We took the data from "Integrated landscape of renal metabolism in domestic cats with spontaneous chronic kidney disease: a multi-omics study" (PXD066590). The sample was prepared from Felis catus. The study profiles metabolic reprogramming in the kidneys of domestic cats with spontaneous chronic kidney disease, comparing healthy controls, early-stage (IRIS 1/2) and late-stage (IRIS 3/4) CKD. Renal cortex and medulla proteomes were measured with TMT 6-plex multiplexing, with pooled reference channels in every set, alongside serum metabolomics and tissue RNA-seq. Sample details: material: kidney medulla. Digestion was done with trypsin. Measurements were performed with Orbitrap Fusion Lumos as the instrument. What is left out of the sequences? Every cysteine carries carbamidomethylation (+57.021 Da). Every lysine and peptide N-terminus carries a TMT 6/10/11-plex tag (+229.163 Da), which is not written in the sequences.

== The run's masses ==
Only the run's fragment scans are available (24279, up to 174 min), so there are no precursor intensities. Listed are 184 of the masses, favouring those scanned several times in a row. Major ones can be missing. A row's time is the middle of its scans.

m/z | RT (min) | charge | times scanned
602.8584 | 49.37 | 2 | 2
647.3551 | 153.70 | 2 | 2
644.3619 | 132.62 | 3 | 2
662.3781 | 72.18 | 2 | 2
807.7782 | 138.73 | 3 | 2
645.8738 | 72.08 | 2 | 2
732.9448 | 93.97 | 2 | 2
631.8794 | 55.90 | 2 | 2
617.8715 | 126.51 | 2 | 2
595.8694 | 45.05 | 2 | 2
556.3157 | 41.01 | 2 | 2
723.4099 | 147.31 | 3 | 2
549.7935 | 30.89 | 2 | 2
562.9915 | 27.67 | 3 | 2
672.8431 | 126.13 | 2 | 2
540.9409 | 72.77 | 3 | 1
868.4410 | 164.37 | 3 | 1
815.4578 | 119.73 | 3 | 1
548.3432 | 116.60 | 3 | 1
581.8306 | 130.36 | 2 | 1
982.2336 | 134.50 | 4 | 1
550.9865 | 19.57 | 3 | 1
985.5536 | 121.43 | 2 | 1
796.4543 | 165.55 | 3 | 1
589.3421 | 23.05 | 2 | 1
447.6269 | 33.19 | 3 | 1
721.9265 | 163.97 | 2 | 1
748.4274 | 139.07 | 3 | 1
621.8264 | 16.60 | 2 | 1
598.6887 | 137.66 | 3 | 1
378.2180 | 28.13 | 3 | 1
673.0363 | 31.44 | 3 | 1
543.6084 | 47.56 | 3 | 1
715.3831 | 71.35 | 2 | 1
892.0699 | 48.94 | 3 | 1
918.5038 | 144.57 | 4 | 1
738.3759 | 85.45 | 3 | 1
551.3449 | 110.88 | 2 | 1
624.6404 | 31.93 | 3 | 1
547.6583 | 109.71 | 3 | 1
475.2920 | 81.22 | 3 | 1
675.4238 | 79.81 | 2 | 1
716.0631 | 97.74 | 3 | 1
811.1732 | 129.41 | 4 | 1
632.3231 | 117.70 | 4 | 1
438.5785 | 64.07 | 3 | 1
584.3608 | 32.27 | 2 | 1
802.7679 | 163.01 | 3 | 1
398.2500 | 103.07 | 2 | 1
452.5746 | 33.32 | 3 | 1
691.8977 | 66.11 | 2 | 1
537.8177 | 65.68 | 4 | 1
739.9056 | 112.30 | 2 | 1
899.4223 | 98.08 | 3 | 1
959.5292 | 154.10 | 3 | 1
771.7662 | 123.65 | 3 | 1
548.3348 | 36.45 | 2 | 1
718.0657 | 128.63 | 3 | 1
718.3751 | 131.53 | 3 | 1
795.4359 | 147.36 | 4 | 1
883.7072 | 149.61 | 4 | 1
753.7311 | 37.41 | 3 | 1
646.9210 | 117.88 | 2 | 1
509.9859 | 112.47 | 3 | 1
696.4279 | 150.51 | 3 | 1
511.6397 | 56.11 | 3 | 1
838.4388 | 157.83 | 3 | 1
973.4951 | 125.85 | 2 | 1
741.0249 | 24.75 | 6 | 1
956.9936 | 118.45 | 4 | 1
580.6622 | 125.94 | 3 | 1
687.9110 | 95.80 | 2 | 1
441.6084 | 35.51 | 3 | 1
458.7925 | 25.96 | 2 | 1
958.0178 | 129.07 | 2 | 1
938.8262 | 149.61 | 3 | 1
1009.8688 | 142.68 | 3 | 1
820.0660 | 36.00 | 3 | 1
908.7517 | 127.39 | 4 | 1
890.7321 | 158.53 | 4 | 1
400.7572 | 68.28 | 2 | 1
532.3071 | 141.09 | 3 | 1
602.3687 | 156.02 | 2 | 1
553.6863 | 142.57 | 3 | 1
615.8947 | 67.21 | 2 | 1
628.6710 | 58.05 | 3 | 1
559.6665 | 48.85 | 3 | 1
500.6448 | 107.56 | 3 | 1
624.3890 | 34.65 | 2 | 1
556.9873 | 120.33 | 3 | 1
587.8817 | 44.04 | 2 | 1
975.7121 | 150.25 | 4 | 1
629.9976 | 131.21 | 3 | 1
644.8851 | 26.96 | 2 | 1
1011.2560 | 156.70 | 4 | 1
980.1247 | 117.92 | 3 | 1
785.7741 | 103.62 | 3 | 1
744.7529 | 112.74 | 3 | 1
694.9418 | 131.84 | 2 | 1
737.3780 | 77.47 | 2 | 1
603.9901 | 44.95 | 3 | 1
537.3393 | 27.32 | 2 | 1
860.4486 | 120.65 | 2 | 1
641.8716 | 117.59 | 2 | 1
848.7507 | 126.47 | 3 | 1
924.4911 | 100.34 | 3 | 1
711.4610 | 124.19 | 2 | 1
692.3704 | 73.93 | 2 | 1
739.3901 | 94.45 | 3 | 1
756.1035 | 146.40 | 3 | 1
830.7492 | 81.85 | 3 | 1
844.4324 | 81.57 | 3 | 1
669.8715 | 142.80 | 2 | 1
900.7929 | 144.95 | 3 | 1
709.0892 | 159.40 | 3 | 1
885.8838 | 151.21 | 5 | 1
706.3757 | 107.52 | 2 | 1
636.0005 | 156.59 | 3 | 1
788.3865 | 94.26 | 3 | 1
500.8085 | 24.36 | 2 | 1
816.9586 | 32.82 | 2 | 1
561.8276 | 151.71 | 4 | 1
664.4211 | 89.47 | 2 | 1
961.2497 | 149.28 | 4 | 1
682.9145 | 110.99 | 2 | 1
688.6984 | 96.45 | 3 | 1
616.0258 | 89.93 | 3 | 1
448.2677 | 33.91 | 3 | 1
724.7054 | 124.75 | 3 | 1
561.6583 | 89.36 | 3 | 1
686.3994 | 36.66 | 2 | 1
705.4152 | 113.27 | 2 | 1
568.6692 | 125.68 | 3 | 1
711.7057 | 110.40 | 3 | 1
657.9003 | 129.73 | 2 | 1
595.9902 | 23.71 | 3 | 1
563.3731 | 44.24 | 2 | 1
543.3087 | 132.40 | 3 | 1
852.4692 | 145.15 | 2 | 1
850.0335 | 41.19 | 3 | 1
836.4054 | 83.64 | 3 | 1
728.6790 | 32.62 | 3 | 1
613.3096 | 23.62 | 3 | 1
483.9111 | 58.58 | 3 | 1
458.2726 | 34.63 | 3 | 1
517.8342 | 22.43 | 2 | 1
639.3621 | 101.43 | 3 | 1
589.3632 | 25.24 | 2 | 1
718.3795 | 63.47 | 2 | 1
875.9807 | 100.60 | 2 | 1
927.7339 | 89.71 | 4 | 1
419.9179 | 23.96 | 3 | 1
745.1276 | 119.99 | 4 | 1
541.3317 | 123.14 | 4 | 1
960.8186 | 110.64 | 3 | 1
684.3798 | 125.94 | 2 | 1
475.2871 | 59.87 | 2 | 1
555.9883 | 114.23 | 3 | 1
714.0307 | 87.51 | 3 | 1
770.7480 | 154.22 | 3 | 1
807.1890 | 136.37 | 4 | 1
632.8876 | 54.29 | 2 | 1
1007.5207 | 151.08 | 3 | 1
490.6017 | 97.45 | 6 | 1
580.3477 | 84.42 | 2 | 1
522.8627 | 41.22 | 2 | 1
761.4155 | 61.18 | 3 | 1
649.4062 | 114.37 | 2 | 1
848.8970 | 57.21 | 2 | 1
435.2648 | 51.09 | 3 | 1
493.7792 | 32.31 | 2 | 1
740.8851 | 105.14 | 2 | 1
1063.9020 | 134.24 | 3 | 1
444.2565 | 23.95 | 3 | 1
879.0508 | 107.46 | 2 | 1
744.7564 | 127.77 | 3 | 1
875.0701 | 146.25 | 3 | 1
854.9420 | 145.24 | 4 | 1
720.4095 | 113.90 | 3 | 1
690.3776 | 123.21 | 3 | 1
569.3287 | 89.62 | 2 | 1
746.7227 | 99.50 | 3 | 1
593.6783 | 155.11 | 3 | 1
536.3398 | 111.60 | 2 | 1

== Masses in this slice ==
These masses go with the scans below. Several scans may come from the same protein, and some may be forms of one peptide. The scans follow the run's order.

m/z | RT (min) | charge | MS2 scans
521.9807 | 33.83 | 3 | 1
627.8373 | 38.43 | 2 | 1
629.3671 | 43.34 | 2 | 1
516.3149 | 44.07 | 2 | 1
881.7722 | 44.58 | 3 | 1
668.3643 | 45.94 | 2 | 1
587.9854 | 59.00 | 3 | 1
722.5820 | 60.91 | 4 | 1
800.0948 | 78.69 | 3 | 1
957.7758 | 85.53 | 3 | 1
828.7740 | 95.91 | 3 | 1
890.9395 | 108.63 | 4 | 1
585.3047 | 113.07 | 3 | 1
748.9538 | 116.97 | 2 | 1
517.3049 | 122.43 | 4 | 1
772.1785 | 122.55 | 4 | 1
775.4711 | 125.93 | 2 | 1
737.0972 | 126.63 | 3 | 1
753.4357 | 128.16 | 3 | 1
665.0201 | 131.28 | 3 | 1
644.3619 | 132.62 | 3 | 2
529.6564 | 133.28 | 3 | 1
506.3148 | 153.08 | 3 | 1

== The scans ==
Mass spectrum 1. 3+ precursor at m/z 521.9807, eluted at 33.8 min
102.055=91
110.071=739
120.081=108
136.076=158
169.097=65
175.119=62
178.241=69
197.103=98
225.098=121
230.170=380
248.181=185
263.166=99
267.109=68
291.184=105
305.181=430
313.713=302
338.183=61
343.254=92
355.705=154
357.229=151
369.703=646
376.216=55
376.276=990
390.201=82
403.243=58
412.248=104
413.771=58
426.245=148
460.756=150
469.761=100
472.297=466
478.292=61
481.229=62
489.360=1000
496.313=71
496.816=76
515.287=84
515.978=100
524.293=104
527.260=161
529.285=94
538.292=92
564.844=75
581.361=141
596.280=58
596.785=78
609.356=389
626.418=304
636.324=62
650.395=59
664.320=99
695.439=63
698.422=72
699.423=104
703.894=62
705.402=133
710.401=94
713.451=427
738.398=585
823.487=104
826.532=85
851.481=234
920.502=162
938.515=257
Peak annotations: 102.055 immonium E, 110.071 immonium H, 197.103 SH-CO internal, 225.098 SH internal, 230.170 tag ion, 267.109 EH internal, 305.181 b3++, 313.713 y3++, 338.183 ISH internal, 343.254 b1, 357.229 y4++, 369.703 b4++, 376.276 y1, 413.771 y5++, 426.245 b5++, 460.756 b6-H2O++, 469.761 b6++, 472.297 b2, 478.292 y6++, 489.360 y2, 515.978 parent-H2O+++, 529.285 b7-H2O++, 538.292 b7++, 581.361 a3, 609.356 b3, 626.418 y3, 695.439 y4-H2O, 710.401 a4, 713.451 y4, 738.398 b4, 823.487 a5, 826.532 y5, 851.481 b5, 920.502 b6-H2O, 938.515 b6
Proposed peptide: LEHEISHLK 99%
Protein: Nucleoprotein TPR (TPR, A0ABI7WAT2)

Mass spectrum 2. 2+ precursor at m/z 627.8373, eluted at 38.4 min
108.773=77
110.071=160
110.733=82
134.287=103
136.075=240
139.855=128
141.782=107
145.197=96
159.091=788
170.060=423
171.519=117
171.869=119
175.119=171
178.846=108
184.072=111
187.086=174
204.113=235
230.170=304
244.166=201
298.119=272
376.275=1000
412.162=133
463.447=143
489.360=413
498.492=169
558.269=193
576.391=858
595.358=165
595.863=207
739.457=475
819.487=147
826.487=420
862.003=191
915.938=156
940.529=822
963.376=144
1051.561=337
Peak annotations: -
Proposed peptide: no reliable match

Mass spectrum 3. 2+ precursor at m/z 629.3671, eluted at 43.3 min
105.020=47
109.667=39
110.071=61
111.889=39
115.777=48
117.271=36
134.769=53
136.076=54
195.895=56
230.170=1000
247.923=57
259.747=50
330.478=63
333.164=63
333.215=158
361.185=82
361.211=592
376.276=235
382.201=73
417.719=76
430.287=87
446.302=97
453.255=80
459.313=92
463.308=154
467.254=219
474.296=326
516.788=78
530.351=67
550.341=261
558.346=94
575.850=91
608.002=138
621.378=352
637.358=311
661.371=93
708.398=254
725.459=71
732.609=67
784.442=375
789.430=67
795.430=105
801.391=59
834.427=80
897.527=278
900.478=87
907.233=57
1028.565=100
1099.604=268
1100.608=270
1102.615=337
Peak annotations: 136.076 immonium Y, 230.170 tag ion, 333.215 a1, 361.211 b1, 376.276 y1, 446.302 a2, 463.308 y2, 474.296 b2, 550.341 y3, 621.378 y4, 637.358 b3, 708.398 b4, 784.442 y5, 795.430 b5, 897.527 y6
Proposed peptide: MIYASSK 99%
Protein: ADF-H domain-containing protein (MANF, A0ABI7ZQ15)

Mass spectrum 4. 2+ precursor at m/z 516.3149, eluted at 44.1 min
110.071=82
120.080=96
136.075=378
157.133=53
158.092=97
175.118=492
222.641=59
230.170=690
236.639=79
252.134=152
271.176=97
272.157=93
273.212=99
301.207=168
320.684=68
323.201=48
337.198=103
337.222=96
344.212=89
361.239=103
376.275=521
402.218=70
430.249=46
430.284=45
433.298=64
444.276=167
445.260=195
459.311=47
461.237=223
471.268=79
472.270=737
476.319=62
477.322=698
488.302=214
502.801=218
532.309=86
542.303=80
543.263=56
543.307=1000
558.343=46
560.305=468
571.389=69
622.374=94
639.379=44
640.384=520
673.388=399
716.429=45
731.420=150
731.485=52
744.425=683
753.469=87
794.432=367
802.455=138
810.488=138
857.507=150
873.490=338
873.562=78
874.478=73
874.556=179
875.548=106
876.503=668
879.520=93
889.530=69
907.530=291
Peak annotations: 158.092 y1-NH3, 175.118 y1, 230.170 tag ion, 271.176 y2-NH3, 273.212 a1, 301.207 b1, 461.237 b2, 532.309 a3, 560.305 b3, 571.389 y5, 673.388 b4, 716.429 a5, 731.420 y6, 744.425 b5, 857.507 b6
Proposed peptide: ACVIAIR 99%
Protein: Acyl-coenzyme A oxidase (ACOX2, A0ABI7YSE2)

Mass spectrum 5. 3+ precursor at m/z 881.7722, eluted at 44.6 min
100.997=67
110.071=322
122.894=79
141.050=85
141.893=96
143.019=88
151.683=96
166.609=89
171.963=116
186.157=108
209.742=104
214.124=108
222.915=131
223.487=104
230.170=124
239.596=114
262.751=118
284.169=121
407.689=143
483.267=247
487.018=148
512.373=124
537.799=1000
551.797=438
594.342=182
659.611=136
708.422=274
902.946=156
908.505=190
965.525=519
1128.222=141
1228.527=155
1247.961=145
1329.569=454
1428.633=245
Peak annotations: 110.071 immonium H, 230.170 tag ion, 483.267 b7++, 551.797 b8++, 708.422 b4, 908.505 b6, 965.525 b7, 1228.527 y10, 1329.569 y11, 1428.633 y12
Proposed peptide: VLHEAEGHIVTCETNTGEVYR 90%
Protein: Small nuclear ribonucleoprotein Sm D3 (SNRPD3, A0ABI7Z3C8)

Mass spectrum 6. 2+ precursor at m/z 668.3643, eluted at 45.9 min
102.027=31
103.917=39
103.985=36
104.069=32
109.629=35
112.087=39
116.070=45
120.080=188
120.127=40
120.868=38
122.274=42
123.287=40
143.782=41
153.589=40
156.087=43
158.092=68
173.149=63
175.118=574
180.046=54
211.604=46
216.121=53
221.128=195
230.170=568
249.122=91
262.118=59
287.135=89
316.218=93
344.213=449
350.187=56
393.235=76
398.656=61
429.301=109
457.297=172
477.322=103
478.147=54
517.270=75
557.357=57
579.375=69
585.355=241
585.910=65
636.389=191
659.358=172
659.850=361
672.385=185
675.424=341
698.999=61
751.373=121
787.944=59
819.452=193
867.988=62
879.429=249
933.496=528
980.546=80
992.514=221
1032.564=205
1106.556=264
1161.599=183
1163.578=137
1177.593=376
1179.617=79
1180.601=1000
Peak annotations: 112.087 immonium R-NH3, 120.080 immonium F, 158.092 y1-NH3, 175.118 y1, 230.170 tag ion, 262.118 FN internal, 287.135 y2-NH3, 316.218 a1, 344.213 b1, 429.301 a2, 457.297 b2, 517.270 y4, 557.357 a3, 585.355 b3, 659.358 parent-H2O++, 659.850 parent-NH3++, 672.385 b4, 751.373 y6, 819.452 b5, 879.429 y7, 933.496 b6, 992.514 y8, 1032.564 b7, 1161.599 b8
Proposed peptide: NIQSFNVER 99%
Protein: Acyl-coenzyme A oxidase (ACOX2, A0ABI7YSE2)

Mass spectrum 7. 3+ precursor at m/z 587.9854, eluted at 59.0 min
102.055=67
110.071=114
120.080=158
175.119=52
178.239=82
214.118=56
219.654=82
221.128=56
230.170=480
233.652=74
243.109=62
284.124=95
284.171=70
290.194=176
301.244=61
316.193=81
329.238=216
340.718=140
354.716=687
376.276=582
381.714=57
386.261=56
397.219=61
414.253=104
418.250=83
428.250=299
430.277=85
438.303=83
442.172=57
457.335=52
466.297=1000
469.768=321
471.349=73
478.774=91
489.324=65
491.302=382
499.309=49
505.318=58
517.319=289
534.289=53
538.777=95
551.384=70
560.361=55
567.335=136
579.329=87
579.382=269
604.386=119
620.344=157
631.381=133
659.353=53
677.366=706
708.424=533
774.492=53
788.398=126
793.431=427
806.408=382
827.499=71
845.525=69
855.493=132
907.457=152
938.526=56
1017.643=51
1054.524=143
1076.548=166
Peak annotations: 102.055 immonium E, 110.071 immonium H, 120.080 immonium F, 230.170 tag ion, 233.652 b2++, 290.194 b3++, 301.244 a1, 329.238 b1, 354.716 b4++, 376.276 y1, 428.250 b5++, 438.303 a2, 466.297 b2, 469.768 b6-H2O++, 478.774 b6++, 491.302 y2, 534.289 b7-H2O++, 551.384 a3, 579.382 b3, 620.344 y3, 659.353 y4-H2O, 677.366 y4, 708.424 b4, 788.398 y5-H2O, 806.408 y5, 827.499 a5, 855.493 b5, 907.457 y6, 938.526 b6-H2O, 1054.524 y7
Proposed peptide: VHIEFTEGEDK 99%
Protein: Vigilin (HDLBP, A0ABI7XHM9)

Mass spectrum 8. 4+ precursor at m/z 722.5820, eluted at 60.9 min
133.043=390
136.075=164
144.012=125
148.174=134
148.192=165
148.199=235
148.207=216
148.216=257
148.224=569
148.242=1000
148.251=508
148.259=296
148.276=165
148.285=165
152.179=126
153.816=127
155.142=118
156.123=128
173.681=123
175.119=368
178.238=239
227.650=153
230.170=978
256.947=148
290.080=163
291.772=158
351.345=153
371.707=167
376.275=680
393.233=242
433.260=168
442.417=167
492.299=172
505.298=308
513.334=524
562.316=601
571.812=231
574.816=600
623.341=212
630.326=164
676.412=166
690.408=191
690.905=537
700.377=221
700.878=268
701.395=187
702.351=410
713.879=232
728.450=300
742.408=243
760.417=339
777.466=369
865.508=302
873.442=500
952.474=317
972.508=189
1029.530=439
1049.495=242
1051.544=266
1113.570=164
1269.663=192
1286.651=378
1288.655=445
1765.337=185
Peak annotations: 133.043 immonium C(cam), 230.170 tag ion, 376.275 y1, 505.298 b2, 513.334 y2, 562.316 b3, 571.812 y8++, 702.351 y10++, 742.408 b5-H2O, 760.417 b5, 873.442 y5, 972.508 y6, 1029.530 y7, 1049.495 b7
Proposed peptide: FQGPTCEM[+15.9949]CQTCLGVCAEHK 99%
Protein: Integrin beta-1 (ITGB1, P53713)

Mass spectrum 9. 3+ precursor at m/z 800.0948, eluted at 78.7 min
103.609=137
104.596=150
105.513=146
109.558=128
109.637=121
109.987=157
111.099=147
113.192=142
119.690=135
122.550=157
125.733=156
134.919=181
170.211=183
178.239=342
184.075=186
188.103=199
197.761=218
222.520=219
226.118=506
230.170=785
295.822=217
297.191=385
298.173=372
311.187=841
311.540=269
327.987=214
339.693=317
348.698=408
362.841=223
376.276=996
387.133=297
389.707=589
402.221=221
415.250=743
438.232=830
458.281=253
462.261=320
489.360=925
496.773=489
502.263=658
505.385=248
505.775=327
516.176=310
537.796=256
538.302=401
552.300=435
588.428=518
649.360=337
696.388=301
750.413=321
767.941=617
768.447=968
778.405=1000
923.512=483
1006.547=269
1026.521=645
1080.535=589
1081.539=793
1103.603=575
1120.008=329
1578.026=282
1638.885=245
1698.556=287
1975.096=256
Peak annotations: 230.170 tag ion, 298.173 b3++, 339.693 b4-H2O++, 348.698 b4++, 376.276 y1, 387.133 PCE internal, 415.250 y5-NH3++, 458.281 b2, 462.261 b6++, 489.360 y2, 496.773 b7-H2O++, 505.775 b7++, 516.176 PCEE internal, 552.300 y7++, 588.428 y3, 696.388 b4, 923.512 b6, 1006.547 y6, 1103.603 y7
Proposed peptide: LDHTLNSPTSPCEEVIK 99%
Protein: Fibronectin type-III domain-containing protein (PHYHIPL, A0ABI7XZC2)

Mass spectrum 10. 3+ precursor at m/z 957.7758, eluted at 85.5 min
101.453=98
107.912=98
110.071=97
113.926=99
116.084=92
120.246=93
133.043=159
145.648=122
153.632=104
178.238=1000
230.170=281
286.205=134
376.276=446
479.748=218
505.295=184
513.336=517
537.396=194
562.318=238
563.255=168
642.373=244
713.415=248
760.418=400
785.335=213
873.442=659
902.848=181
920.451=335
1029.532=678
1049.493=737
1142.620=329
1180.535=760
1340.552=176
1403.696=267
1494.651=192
Against scan 8, the neutral mass is about 15.99 Da lighter. Shared peaks include scan 8's b2, b3, b5, b7, y1, y2, y5 and y7.
Peak annotations: 110.071 immonium H, 133.043 immonium C(cam), 230.170 tag ion, 376.276 y1, 505.295 b2, 513.336 y2, 562.318 b3, 642.373 y3, 713.415 y4, 760.418 b5, 873.442 y5, 920.451 b6, 1029.532 y7, 1049.493 b7, 1142.620 y8, 1180.535 b8, 1340.552 b9, 1403.696 y10
Proposed peptide: FQGPTCEMCQTCLGVCAEHK 99%
Protein: Integrin beta-1 (ITGB1, P53713)

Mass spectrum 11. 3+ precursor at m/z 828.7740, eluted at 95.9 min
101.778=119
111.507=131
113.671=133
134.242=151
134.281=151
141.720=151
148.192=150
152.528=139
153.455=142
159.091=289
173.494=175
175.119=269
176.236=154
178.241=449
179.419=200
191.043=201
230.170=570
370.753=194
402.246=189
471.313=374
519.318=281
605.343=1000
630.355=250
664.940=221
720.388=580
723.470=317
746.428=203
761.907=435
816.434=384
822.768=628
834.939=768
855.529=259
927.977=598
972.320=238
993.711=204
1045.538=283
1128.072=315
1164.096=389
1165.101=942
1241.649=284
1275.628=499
Peak annotations: 159.091 immonium W, 175.119 y1, 230.170 tag ion, 370.753 b4++, 402.246 y3, 471.313 b2, 519.318 b7++, 605.343 b9++, 630.355 y5, 720.388 b11++, 723.470 b4-NH3, 761.907 b12-H2O++, 816.434 y6, 822.768 parent-H2O+++, 834.939 b13++, 927.977 b14++, 1045.538 y8, 1275.628 y10
Proposed peptide: LQIRPAEGDTETQWVEVQR 99%
Protein: D-aminoacyl-tRNA deacylase (DTD2, A0ABI7ZEC3)

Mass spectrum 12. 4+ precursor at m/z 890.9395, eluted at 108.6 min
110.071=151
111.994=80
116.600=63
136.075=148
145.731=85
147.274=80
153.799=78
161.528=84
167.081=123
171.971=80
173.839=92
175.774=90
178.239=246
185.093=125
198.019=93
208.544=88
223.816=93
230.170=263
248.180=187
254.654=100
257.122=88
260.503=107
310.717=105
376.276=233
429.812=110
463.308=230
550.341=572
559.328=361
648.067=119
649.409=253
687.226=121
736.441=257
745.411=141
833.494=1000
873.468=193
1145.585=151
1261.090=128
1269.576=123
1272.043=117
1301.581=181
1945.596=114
Peak annotations: 110.071 immonium H, 136.075 immonium Y, 167.081 PS-H2O internal, 185.093 PS internal, 230.170 tag ion, 376.276 y1, 463.308 y2, 550.341 y3, 559.328 b3, 649.409 y4, 736.441 y5, 745.411 b4, 833.494 y6, 873.468 b5
Proposed peptide: VTEWQQTYTYDSGIHSGANTCVPSVSSK 90%
Protein: Junction plakoglobin (JUP, A0ABI8A071)

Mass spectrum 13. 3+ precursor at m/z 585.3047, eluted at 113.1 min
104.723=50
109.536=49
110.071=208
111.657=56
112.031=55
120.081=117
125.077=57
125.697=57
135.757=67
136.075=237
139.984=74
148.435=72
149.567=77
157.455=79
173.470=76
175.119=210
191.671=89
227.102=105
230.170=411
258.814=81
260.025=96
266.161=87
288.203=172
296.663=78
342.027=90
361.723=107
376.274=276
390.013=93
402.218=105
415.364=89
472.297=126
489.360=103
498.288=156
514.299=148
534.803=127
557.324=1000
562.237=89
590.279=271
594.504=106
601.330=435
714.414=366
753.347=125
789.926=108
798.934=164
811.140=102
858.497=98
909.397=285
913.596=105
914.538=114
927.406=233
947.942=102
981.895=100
Peak annotations: 136.075 immonium Y, 175.119 y1, 230.170 tag ion, 288.203 y2, 514.299 y4, 590.279 b3, 601.330 y5, 714.414 y6, 753.347 b4, 909.397 b6-H2O, 914.538 y8, 927.406 b6
Proposed peptide: CAEYSSLLSPELR 99%
Protein: ADP-ribosyl cyclase/cyclic ADP-ribose hydrolase (BST1, A0ABI7YJ19)

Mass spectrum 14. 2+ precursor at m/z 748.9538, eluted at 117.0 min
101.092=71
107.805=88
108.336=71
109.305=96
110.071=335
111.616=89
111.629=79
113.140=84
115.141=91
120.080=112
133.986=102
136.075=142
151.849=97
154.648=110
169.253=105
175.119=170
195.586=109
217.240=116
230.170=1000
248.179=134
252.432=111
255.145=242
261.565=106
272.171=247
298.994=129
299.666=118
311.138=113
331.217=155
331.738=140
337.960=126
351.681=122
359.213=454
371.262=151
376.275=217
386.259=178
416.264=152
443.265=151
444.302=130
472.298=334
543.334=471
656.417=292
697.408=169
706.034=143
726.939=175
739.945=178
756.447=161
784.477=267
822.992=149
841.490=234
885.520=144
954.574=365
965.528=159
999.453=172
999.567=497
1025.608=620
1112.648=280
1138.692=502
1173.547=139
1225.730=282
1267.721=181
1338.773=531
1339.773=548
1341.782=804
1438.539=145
Peak annotations: 175.119 y1, 230.170 tag ion, 255.145 y2-NH3, 272.171 y2, 331.217 a1, 359.213 b1, 444.302 a2, 472.298 b2, 543.334 b3, 656.417 b4, 739.945 parent-H2O++, 784.477 b5, 841.490 y7, 885.520 b6, 954.574 y8, 999.567 b7, 1025.608 y9, 1112.648 b8, 1138.692 y10, 1225.730 b9
Proposed peptide: EIAIQTNLLPR 99%
Protein: Podocalyxin (PODXL, A0ABI7WQR9)

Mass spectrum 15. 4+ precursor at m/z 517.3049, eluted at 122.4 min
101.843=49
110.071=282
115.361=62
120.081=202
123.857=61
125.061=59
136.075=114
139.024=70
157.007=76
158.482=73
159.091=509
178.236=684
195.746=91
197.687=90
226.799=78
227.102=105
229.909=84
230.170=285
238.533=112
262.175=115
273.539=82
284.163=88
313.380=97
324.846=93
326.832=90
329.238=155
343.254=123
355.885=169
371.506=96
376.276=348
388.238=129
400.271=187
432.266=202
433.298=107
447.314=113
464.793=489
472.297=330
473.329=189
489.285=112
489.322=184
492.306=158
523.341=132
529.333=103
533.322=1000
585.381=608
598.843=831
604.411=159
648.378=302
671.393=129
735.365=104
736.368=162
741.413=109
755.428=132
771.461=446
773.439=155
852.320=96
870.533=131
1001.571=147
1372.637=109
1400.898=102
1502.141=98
Peak annotations: 110.071 immonium H, 159.091 immonium W, 230.170 tag ion, 343.254 b1, 355.885 y7+++, 376.276 y1, 400.271 y5++, 464.793 y6++, 472.297 b2, 473.329 y2, 533.322 y7++, 585.381 b3, 598.843 y8++, 648.378 y9++, 741.413 y10++, 771.461 b4, 870.533 b5, 1001.571 b6
Proposed peptide: IEIWVMHEIGRPK 99%
Protein: ADP-ribosyl cyclase/cyclic ADP-ribose hydrolase (BST1, A0ABI7YJ19)

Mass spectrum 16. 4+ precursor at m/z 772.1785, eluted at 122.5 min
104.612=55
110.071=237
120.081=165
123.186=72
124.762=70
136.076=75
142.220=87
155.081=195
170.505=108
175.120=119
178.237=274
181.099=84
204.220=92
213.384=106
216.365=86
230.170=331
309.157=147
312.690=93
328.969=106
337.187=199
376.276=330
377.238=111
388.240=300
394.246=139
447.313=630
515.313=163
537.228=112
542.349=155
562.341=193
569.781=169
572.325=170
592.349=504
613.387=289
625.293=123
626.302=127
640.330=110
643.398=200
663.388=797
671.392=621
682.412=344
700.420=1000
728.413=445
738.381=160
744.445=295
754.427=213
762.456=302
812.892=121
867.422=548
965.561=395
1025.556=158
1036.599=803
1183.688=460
Peak annotations: 155.081 PG internal, 230.170 tag ion, 309.157 PGPG internal, 337.187 PPAA internal, 376.276 y1, 447.313 y2, 515.313 y8++, 542.349 b3, 562.341 y3, 592.349 y10++, 613.387 b4, 663.388 y4, 682.412 b5-H2O, 700.420 b5, 744.445 y5-H2O, 762.456 y5, 965.561 b8, 1025.556 y19++, 1036.599 b9, 1183.688 y10
Proposed peptide: LQAASPPAAPPSGSQALEPGPGLVTDAK 90%
Protein: cAMP-dependent protein kinase type II-alpha regulatory subunit (PRKAR2A, A0ABI8AAM4)

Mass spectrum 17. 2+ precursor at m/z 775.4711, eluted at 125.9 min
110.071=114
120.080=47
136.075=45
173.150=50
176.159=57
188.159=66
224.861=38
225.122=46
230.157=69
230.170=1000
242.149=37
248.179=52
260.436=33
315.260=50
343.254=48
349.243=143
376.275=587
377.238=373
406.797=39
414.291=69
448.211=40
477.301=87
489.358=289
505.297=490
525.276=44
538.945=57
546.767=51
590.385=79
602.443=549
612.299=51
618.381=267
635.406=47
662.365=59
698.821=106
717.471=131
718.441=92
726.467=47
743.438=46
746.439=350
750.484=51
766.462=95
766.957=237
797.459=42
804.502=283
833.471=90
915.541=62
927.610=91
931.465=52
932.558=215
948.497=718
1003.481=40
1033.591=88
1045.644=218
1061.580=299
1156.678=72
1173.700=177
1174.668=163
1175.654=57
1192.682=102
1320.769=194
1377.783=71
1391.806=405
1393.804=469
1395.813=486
Peak annotations: 120.080 immonium F, 230.170 tag ion, 242.149 QL internal, 349.243 a1, 376.275 y1, 377.238 b1, 477.301 a2, 489.358 y2, 505.297 b2, 590.385 a3, 602.443 y3, 618.381 b3, 717.471 y4, 718.441 a4, 746.439 b4, 766.462 parent-H2O++, 766.957 parent-NH3++, 804.502 y5, 833.471 b5, 915.541 y6-NH3, 931.465 b6-NH3, 932.558 y6, 948.497 b6, 1033.591 a7, 1045.644 y7, 1061.580 b7, 1173.700 y8, 1174.668 b8
Proposed peptide: FQLQSDLLK 99%
Protein: Aldose 1-epimerase (GALM, A0ABI7YSR3)

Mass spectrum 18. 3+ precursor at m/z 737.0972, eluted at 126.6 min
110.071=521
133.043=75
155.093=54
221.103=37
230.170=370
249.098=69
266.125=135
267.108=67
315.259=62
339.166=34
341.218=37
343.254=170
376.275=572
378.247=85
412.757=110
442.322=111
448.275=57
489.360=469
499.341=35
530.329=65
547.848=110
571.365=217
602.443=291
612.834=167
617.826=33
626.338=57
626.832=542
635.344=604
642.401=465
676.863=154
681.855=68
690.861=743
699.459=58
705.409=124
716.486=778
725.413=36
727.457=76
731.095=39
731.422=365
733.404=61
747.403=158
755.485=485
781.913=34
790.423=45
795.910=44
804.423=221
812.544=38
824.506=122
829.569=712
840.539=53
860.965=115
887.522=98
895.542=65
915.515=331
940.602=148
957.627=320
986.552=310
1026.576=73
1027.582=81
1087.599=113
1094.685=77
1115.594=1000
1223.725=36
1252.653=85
Peak annotations: 110.071 immonium H, 133.043 immonium C(cam), 230.170 tag ion, 249.098 EH-H2O internal, 266.125 HQ internal, 267.108 EH internal, 315.259 a1, 341.218 INL internal, 343.254 b1, 376.275 y1, 442.322 b2, 489.360 y2, 547.848 y7++, 571.365 b3, 602.443 y3, 617.826 b9-H2O++, 626.832 b9++, 642.401 b4, 681.855 b10-H2O++, 690.861 b10++, 699.459 y4-NH3, 716.486 y4, 731.095 parent-H2O+++, 731.422 parent-NH3+++, 747.403 b11++, 755.485 b5, 795.910 b12-NH3++, 804.423 b12++, 812.544 y5-NH3, 829.569 y5, 860.965 b13++, 887.522 a6, 915.515 b6, 940.602 y6-NH3, 957.627 y6, 986.552 b7, 1087.599 a8, 1094.685 y7, 1115.594 b8, 1223.725 y8, 1252.653 b9
Proposed peptide: LVEALCAEHQINLIK 99%
Protein: 40S ribosomal protein S12 (RPS12, A0ABI7X6L4)

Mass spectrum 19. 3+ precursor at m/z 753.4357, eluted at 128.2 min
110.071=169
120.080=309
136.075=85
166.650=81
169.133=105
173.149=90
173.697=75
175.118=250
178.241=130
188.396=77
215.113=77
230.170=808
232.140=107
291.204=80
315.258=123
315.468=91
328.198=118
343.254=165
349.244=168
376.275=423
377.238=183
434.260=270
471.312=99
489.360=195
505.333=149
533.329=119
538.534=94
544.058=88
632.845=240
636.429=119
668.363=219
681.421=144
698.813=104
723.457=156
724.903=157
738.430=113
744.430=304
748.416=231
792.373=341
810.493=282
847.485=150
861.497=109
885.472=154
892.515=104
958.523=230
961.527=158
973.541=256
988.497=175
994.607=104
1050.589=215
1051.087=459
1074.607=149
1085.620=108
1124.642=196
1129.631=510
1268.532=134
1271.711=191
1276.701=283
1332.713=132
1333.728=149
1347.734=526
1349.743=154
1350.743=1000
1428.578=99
Peak annotations: 120.080 immonium F, 230.170 tag ion, 315.258 a1, 343.254 b1, 376.275 y1, 471.312 b2, 489.360 y2, 632.845 b9++, 636.429 y3, 668.363 b10++, 681.421 b4-NH3, 723.457 y4, 724.903 b11++, 810.493 y5, 885.472 b14++, 892.515 b6-NH3, 958.523 y15++, 994.607 y7, 1332.713 y10-NH3, 1333.728 y10-NH3 M+1, 1349.743 y10
Proposed peptide: IQARPNPEEALSSFLK 99%
Protein: Dehydrogenase/reductase SDR family member 6 (BDH2, A0ABI8A0G2)

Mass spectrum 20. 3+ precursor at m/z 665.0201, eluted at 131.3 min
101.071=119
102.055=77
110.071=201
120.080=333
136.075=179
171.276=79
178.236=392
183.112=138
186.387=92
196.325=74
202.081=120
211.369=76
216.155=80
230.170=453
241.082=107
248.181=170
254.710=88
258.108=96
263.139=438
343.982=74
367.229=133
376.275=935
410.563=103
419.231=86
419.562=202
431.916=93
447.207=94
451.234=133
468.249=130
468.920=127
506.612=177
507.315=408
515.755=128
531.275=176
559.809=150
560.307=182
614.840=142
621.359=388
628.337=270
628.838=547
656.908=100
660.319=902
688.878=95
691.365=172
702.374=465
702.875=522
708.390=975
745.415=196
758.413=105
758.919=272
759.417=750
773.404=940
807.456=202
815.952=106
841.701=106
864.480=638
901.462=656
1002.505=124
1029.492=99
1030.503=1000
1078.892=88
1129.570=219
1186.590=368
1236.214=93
Peak annotations: 101.071 immonium Q, 102.055 immonium E, 202.081 SN internal, 230.170 tag ion, 258.108 QE internal, 376.275 y1, 507.315 y2, 531.275 b2, 621.359 y3, 660.319 b3, 691.365 y4-NH3, 708.390 y4, 773.404 b4, 807.456 y5, 864.480 y6, 901.462 b5, 1002.505 a6, 1030.503 b6, 1129.570 b7, 1186.590 b8
Proposed peptide: WDELQEVGVSNMK 99%
Protein: Podocalyxin (PODXL, A0ABI7WQR9)

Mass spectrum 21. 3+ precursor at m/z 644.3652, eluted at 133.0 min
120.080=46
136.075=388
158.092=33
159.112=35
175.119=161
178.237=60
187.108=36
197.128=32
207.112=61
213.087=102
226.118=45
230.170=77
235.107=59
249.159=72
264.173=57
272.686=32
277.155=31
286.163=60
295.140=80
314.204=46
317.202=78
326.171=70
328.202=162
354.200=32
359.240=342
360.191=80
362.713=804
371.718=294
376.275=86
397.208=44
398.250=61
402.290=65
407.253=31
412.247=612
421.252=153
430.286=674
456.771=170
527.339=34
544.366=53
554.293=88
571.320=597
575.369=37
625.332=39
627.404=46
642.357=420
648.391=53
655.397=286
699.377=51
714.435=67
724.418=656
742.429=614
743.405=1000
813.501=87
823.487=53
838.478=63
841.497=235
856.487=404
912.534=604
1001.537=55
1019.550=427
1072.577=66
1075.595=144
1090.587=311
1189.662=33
Peak annotations: 136.075 immonium Y, 158.092 y1-NH3, 159.112 SV-CO internal, 175.119 y1, 187.108 SV internal, 207.112 AY-CO internal, 213.087 PD internal, 226.118 PQ internal, 230.170 tag ion, 235.107 AY internal, 277.155 y5-H2O++, 286.163 y5++, 317.202 b1, 326.171 PDL internal, 359.240 y3, 397.208 APDL internal, 402.290 a2, 430.286 b2, 527.339 b3, 554.293 y5-NH3, 571.320 y5, 625.332 y6-NH3, 627.404 a4, 642.357 y6, 655.397 b4, 714.435 a5, 724.418 b5-H2O, 742.429 b5, 743.405 y7, 813.501 a6, 823.487 b6-H2O, 838.478 y8-H2O, 841.497 b6, 856.487 y8, 912.534 b7, 1001.537 y9-H2O, 1019.550 y9, 1072.577 y10-H2O, 1075.595 b8, 1090.587 y10, 1189.662 y11
Proposed peptide: SLPQSVAYLTAPDLAR 99%
Protein: Acyl-coenzyme A oxidase (ACOX2, A0ABI7YSE2)

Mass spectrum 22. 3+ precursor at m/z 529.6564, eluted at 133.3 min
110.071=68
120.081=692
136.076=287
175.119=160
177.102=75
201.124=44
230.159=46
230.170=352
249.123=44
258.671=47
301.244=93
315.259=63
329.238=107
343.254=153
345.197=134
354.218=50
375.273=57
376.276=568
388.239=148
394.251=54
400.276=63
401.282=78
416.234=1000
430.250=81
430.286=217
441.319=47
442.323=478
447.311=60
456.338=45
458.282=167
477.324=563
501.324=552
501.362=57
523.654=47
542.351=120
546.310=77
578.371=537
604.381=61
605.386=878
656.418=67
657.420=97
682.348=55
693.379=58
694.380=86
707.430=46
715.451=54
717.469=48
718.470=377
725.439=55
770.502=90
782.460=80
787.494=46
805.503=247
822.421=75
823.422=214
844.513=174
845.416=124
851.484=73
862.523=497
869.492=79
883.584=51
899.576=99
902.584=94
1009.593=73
Peak annotations: 120.081 immonium F, 136.076 immonium Y, 201.124 LS internal, 230.159 y2-H2O++, 230.170 tag ion, 249.123 FT internal, 301.244 a1, 329.238 b1, 354.218 y4-H2O++, 376.276 y1, 442.323 b2, 477.324 y2, 523.654 parent-H2O+++, 578.371 y3, 605.386 b3, 707.430 y4-H2O, 718.470 b4, 725.439 y4, 782.460 y5, 787.494 b5-H2O, 805.503 b5, 844.513 b6-H2O, 851.484 y6-H2O, 862.523 b6, 869.492 y6, 1009.593 b7
Proposed peptide: VLYLSGFTTK 99%
Protein: Thy-1 membrane glycoprotein (THY1, A0ABI7YUA5)

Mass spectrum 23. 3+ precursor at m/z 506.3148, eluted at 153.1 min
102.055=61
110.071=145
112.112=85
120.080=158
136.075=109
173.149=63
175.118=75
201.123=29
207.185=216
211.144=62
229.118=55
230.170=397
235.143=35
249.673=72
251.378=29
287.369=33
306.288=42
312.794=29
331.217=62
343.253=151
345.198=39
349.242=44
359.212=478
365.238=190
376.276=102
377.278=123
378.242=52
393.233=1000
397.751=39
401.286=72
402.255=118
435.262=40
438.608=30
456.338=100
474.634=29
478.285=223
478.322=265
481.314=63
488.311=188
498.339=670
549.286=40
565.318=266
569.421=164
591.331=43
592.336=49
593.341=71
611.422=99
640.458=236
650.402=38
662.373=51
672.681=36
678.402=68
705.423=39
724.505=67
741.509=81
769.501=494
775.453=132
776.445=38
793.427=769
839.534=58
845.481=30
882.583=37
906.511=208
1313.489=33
Peak annotations: 136.075 immonium Y, 175.118 y1, 230.170 tag ion, 249.673 y4++, 331.217 b1, 401.286 y3, 402.255 b2, 481.314 y4-NH3, 498.339 y4, 565.318 b3, 611.422 y5, 650.402 a4, 678.402 b4, 724.505 y6, 793.427 b5, 839.534 y7, 906.511 b6
Proposed peptide: TAYLDLLPLIR 99%
Protein: Acyl-coenzyme A oxidase (ACOX2, A0ABI7YSE2)

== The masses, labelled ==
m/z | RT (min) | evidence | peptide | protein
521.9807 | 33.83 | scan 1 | LEHEISHLK | TPR
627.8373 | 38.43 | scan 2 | unassigned | -
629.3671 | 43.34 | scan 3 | MIYASSK | MANF
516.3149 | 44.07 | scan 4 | ACVIAIR | ACOX2
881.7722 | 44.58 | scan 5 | VLHEAEGHIVTCETNTGEVYR | SNRPD3
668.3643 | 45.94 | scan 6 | NIQSFNVER | ACOX2
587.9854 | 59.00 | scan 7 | VHIEFTEGEDK | HDLBP
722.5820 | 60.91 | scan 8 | FQGPTCEM[+15.9949]CQTCLGVCAEHK | ITGB1
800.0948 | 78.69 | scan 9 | LDHTLNSPTSPCEEVIK | PHYHIPL
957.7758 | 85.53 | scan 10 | FQGPTCEMCQTCLGVCAEHK | ITGB1
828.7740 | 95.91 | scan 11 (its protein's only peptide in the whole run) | LQIRPAEGDTETQWVEVQR | DTD2 (rests on one peptide)
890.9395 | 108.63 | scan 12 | VTEWQQTYTYDSGIHSGANTCVPSVSSK | JUP
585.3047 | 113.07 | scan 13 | CAEYSSLLSPELR | BST1
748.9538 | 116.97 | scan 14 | EIAIQTNLLPR | PODXL
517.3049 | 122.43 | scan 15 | IEIWVMHEIGRPK | BST1
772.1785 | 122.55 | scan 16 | LQAASPPAAPPSGSQALEPGPGLVTDAK | PRKAR2A
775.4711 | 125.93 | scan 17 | FQLQSDLLK | GALM
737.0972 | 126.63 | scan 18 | LVEALCAEHQINLIK | RPS12
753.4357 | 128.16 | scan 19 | IQARPNPEEALSSFLK | BDH2
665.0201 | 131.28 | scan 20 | WDELQEVGVSNMK | PODXL
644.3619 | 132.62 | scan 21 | SLPQSVAYLTAPDLAR | ACOX2
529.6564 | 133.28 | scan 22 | VLYLSGFTTK | THY1
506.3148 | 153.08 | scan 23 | TAYLDLLPLIR | ACOX2

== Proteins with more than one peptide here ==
- Scans 4, 6, 21 and 23: 4 peptides of Acyl-coenzyme A oxidase (ACOX2, A0ABI7YSE2). These scans cover residues 27-35, 312-318, 469-484 and 607-617 of its 681 residues.
- Scans 13 and 15: 2 peptides of ADP-ribosyl cyclase/cyclic ADP-ribose hydrolase (BST1, A0ABI7YJ19). These scans cover residues 46-58 and 217-229 of its 313 residues.
- Scans 14 and 20: 2 peptides of Podocalyxin (PODXL, A0ABI7WQR9). These scans cover residues 432-442 and 452-464 of its 578 residues.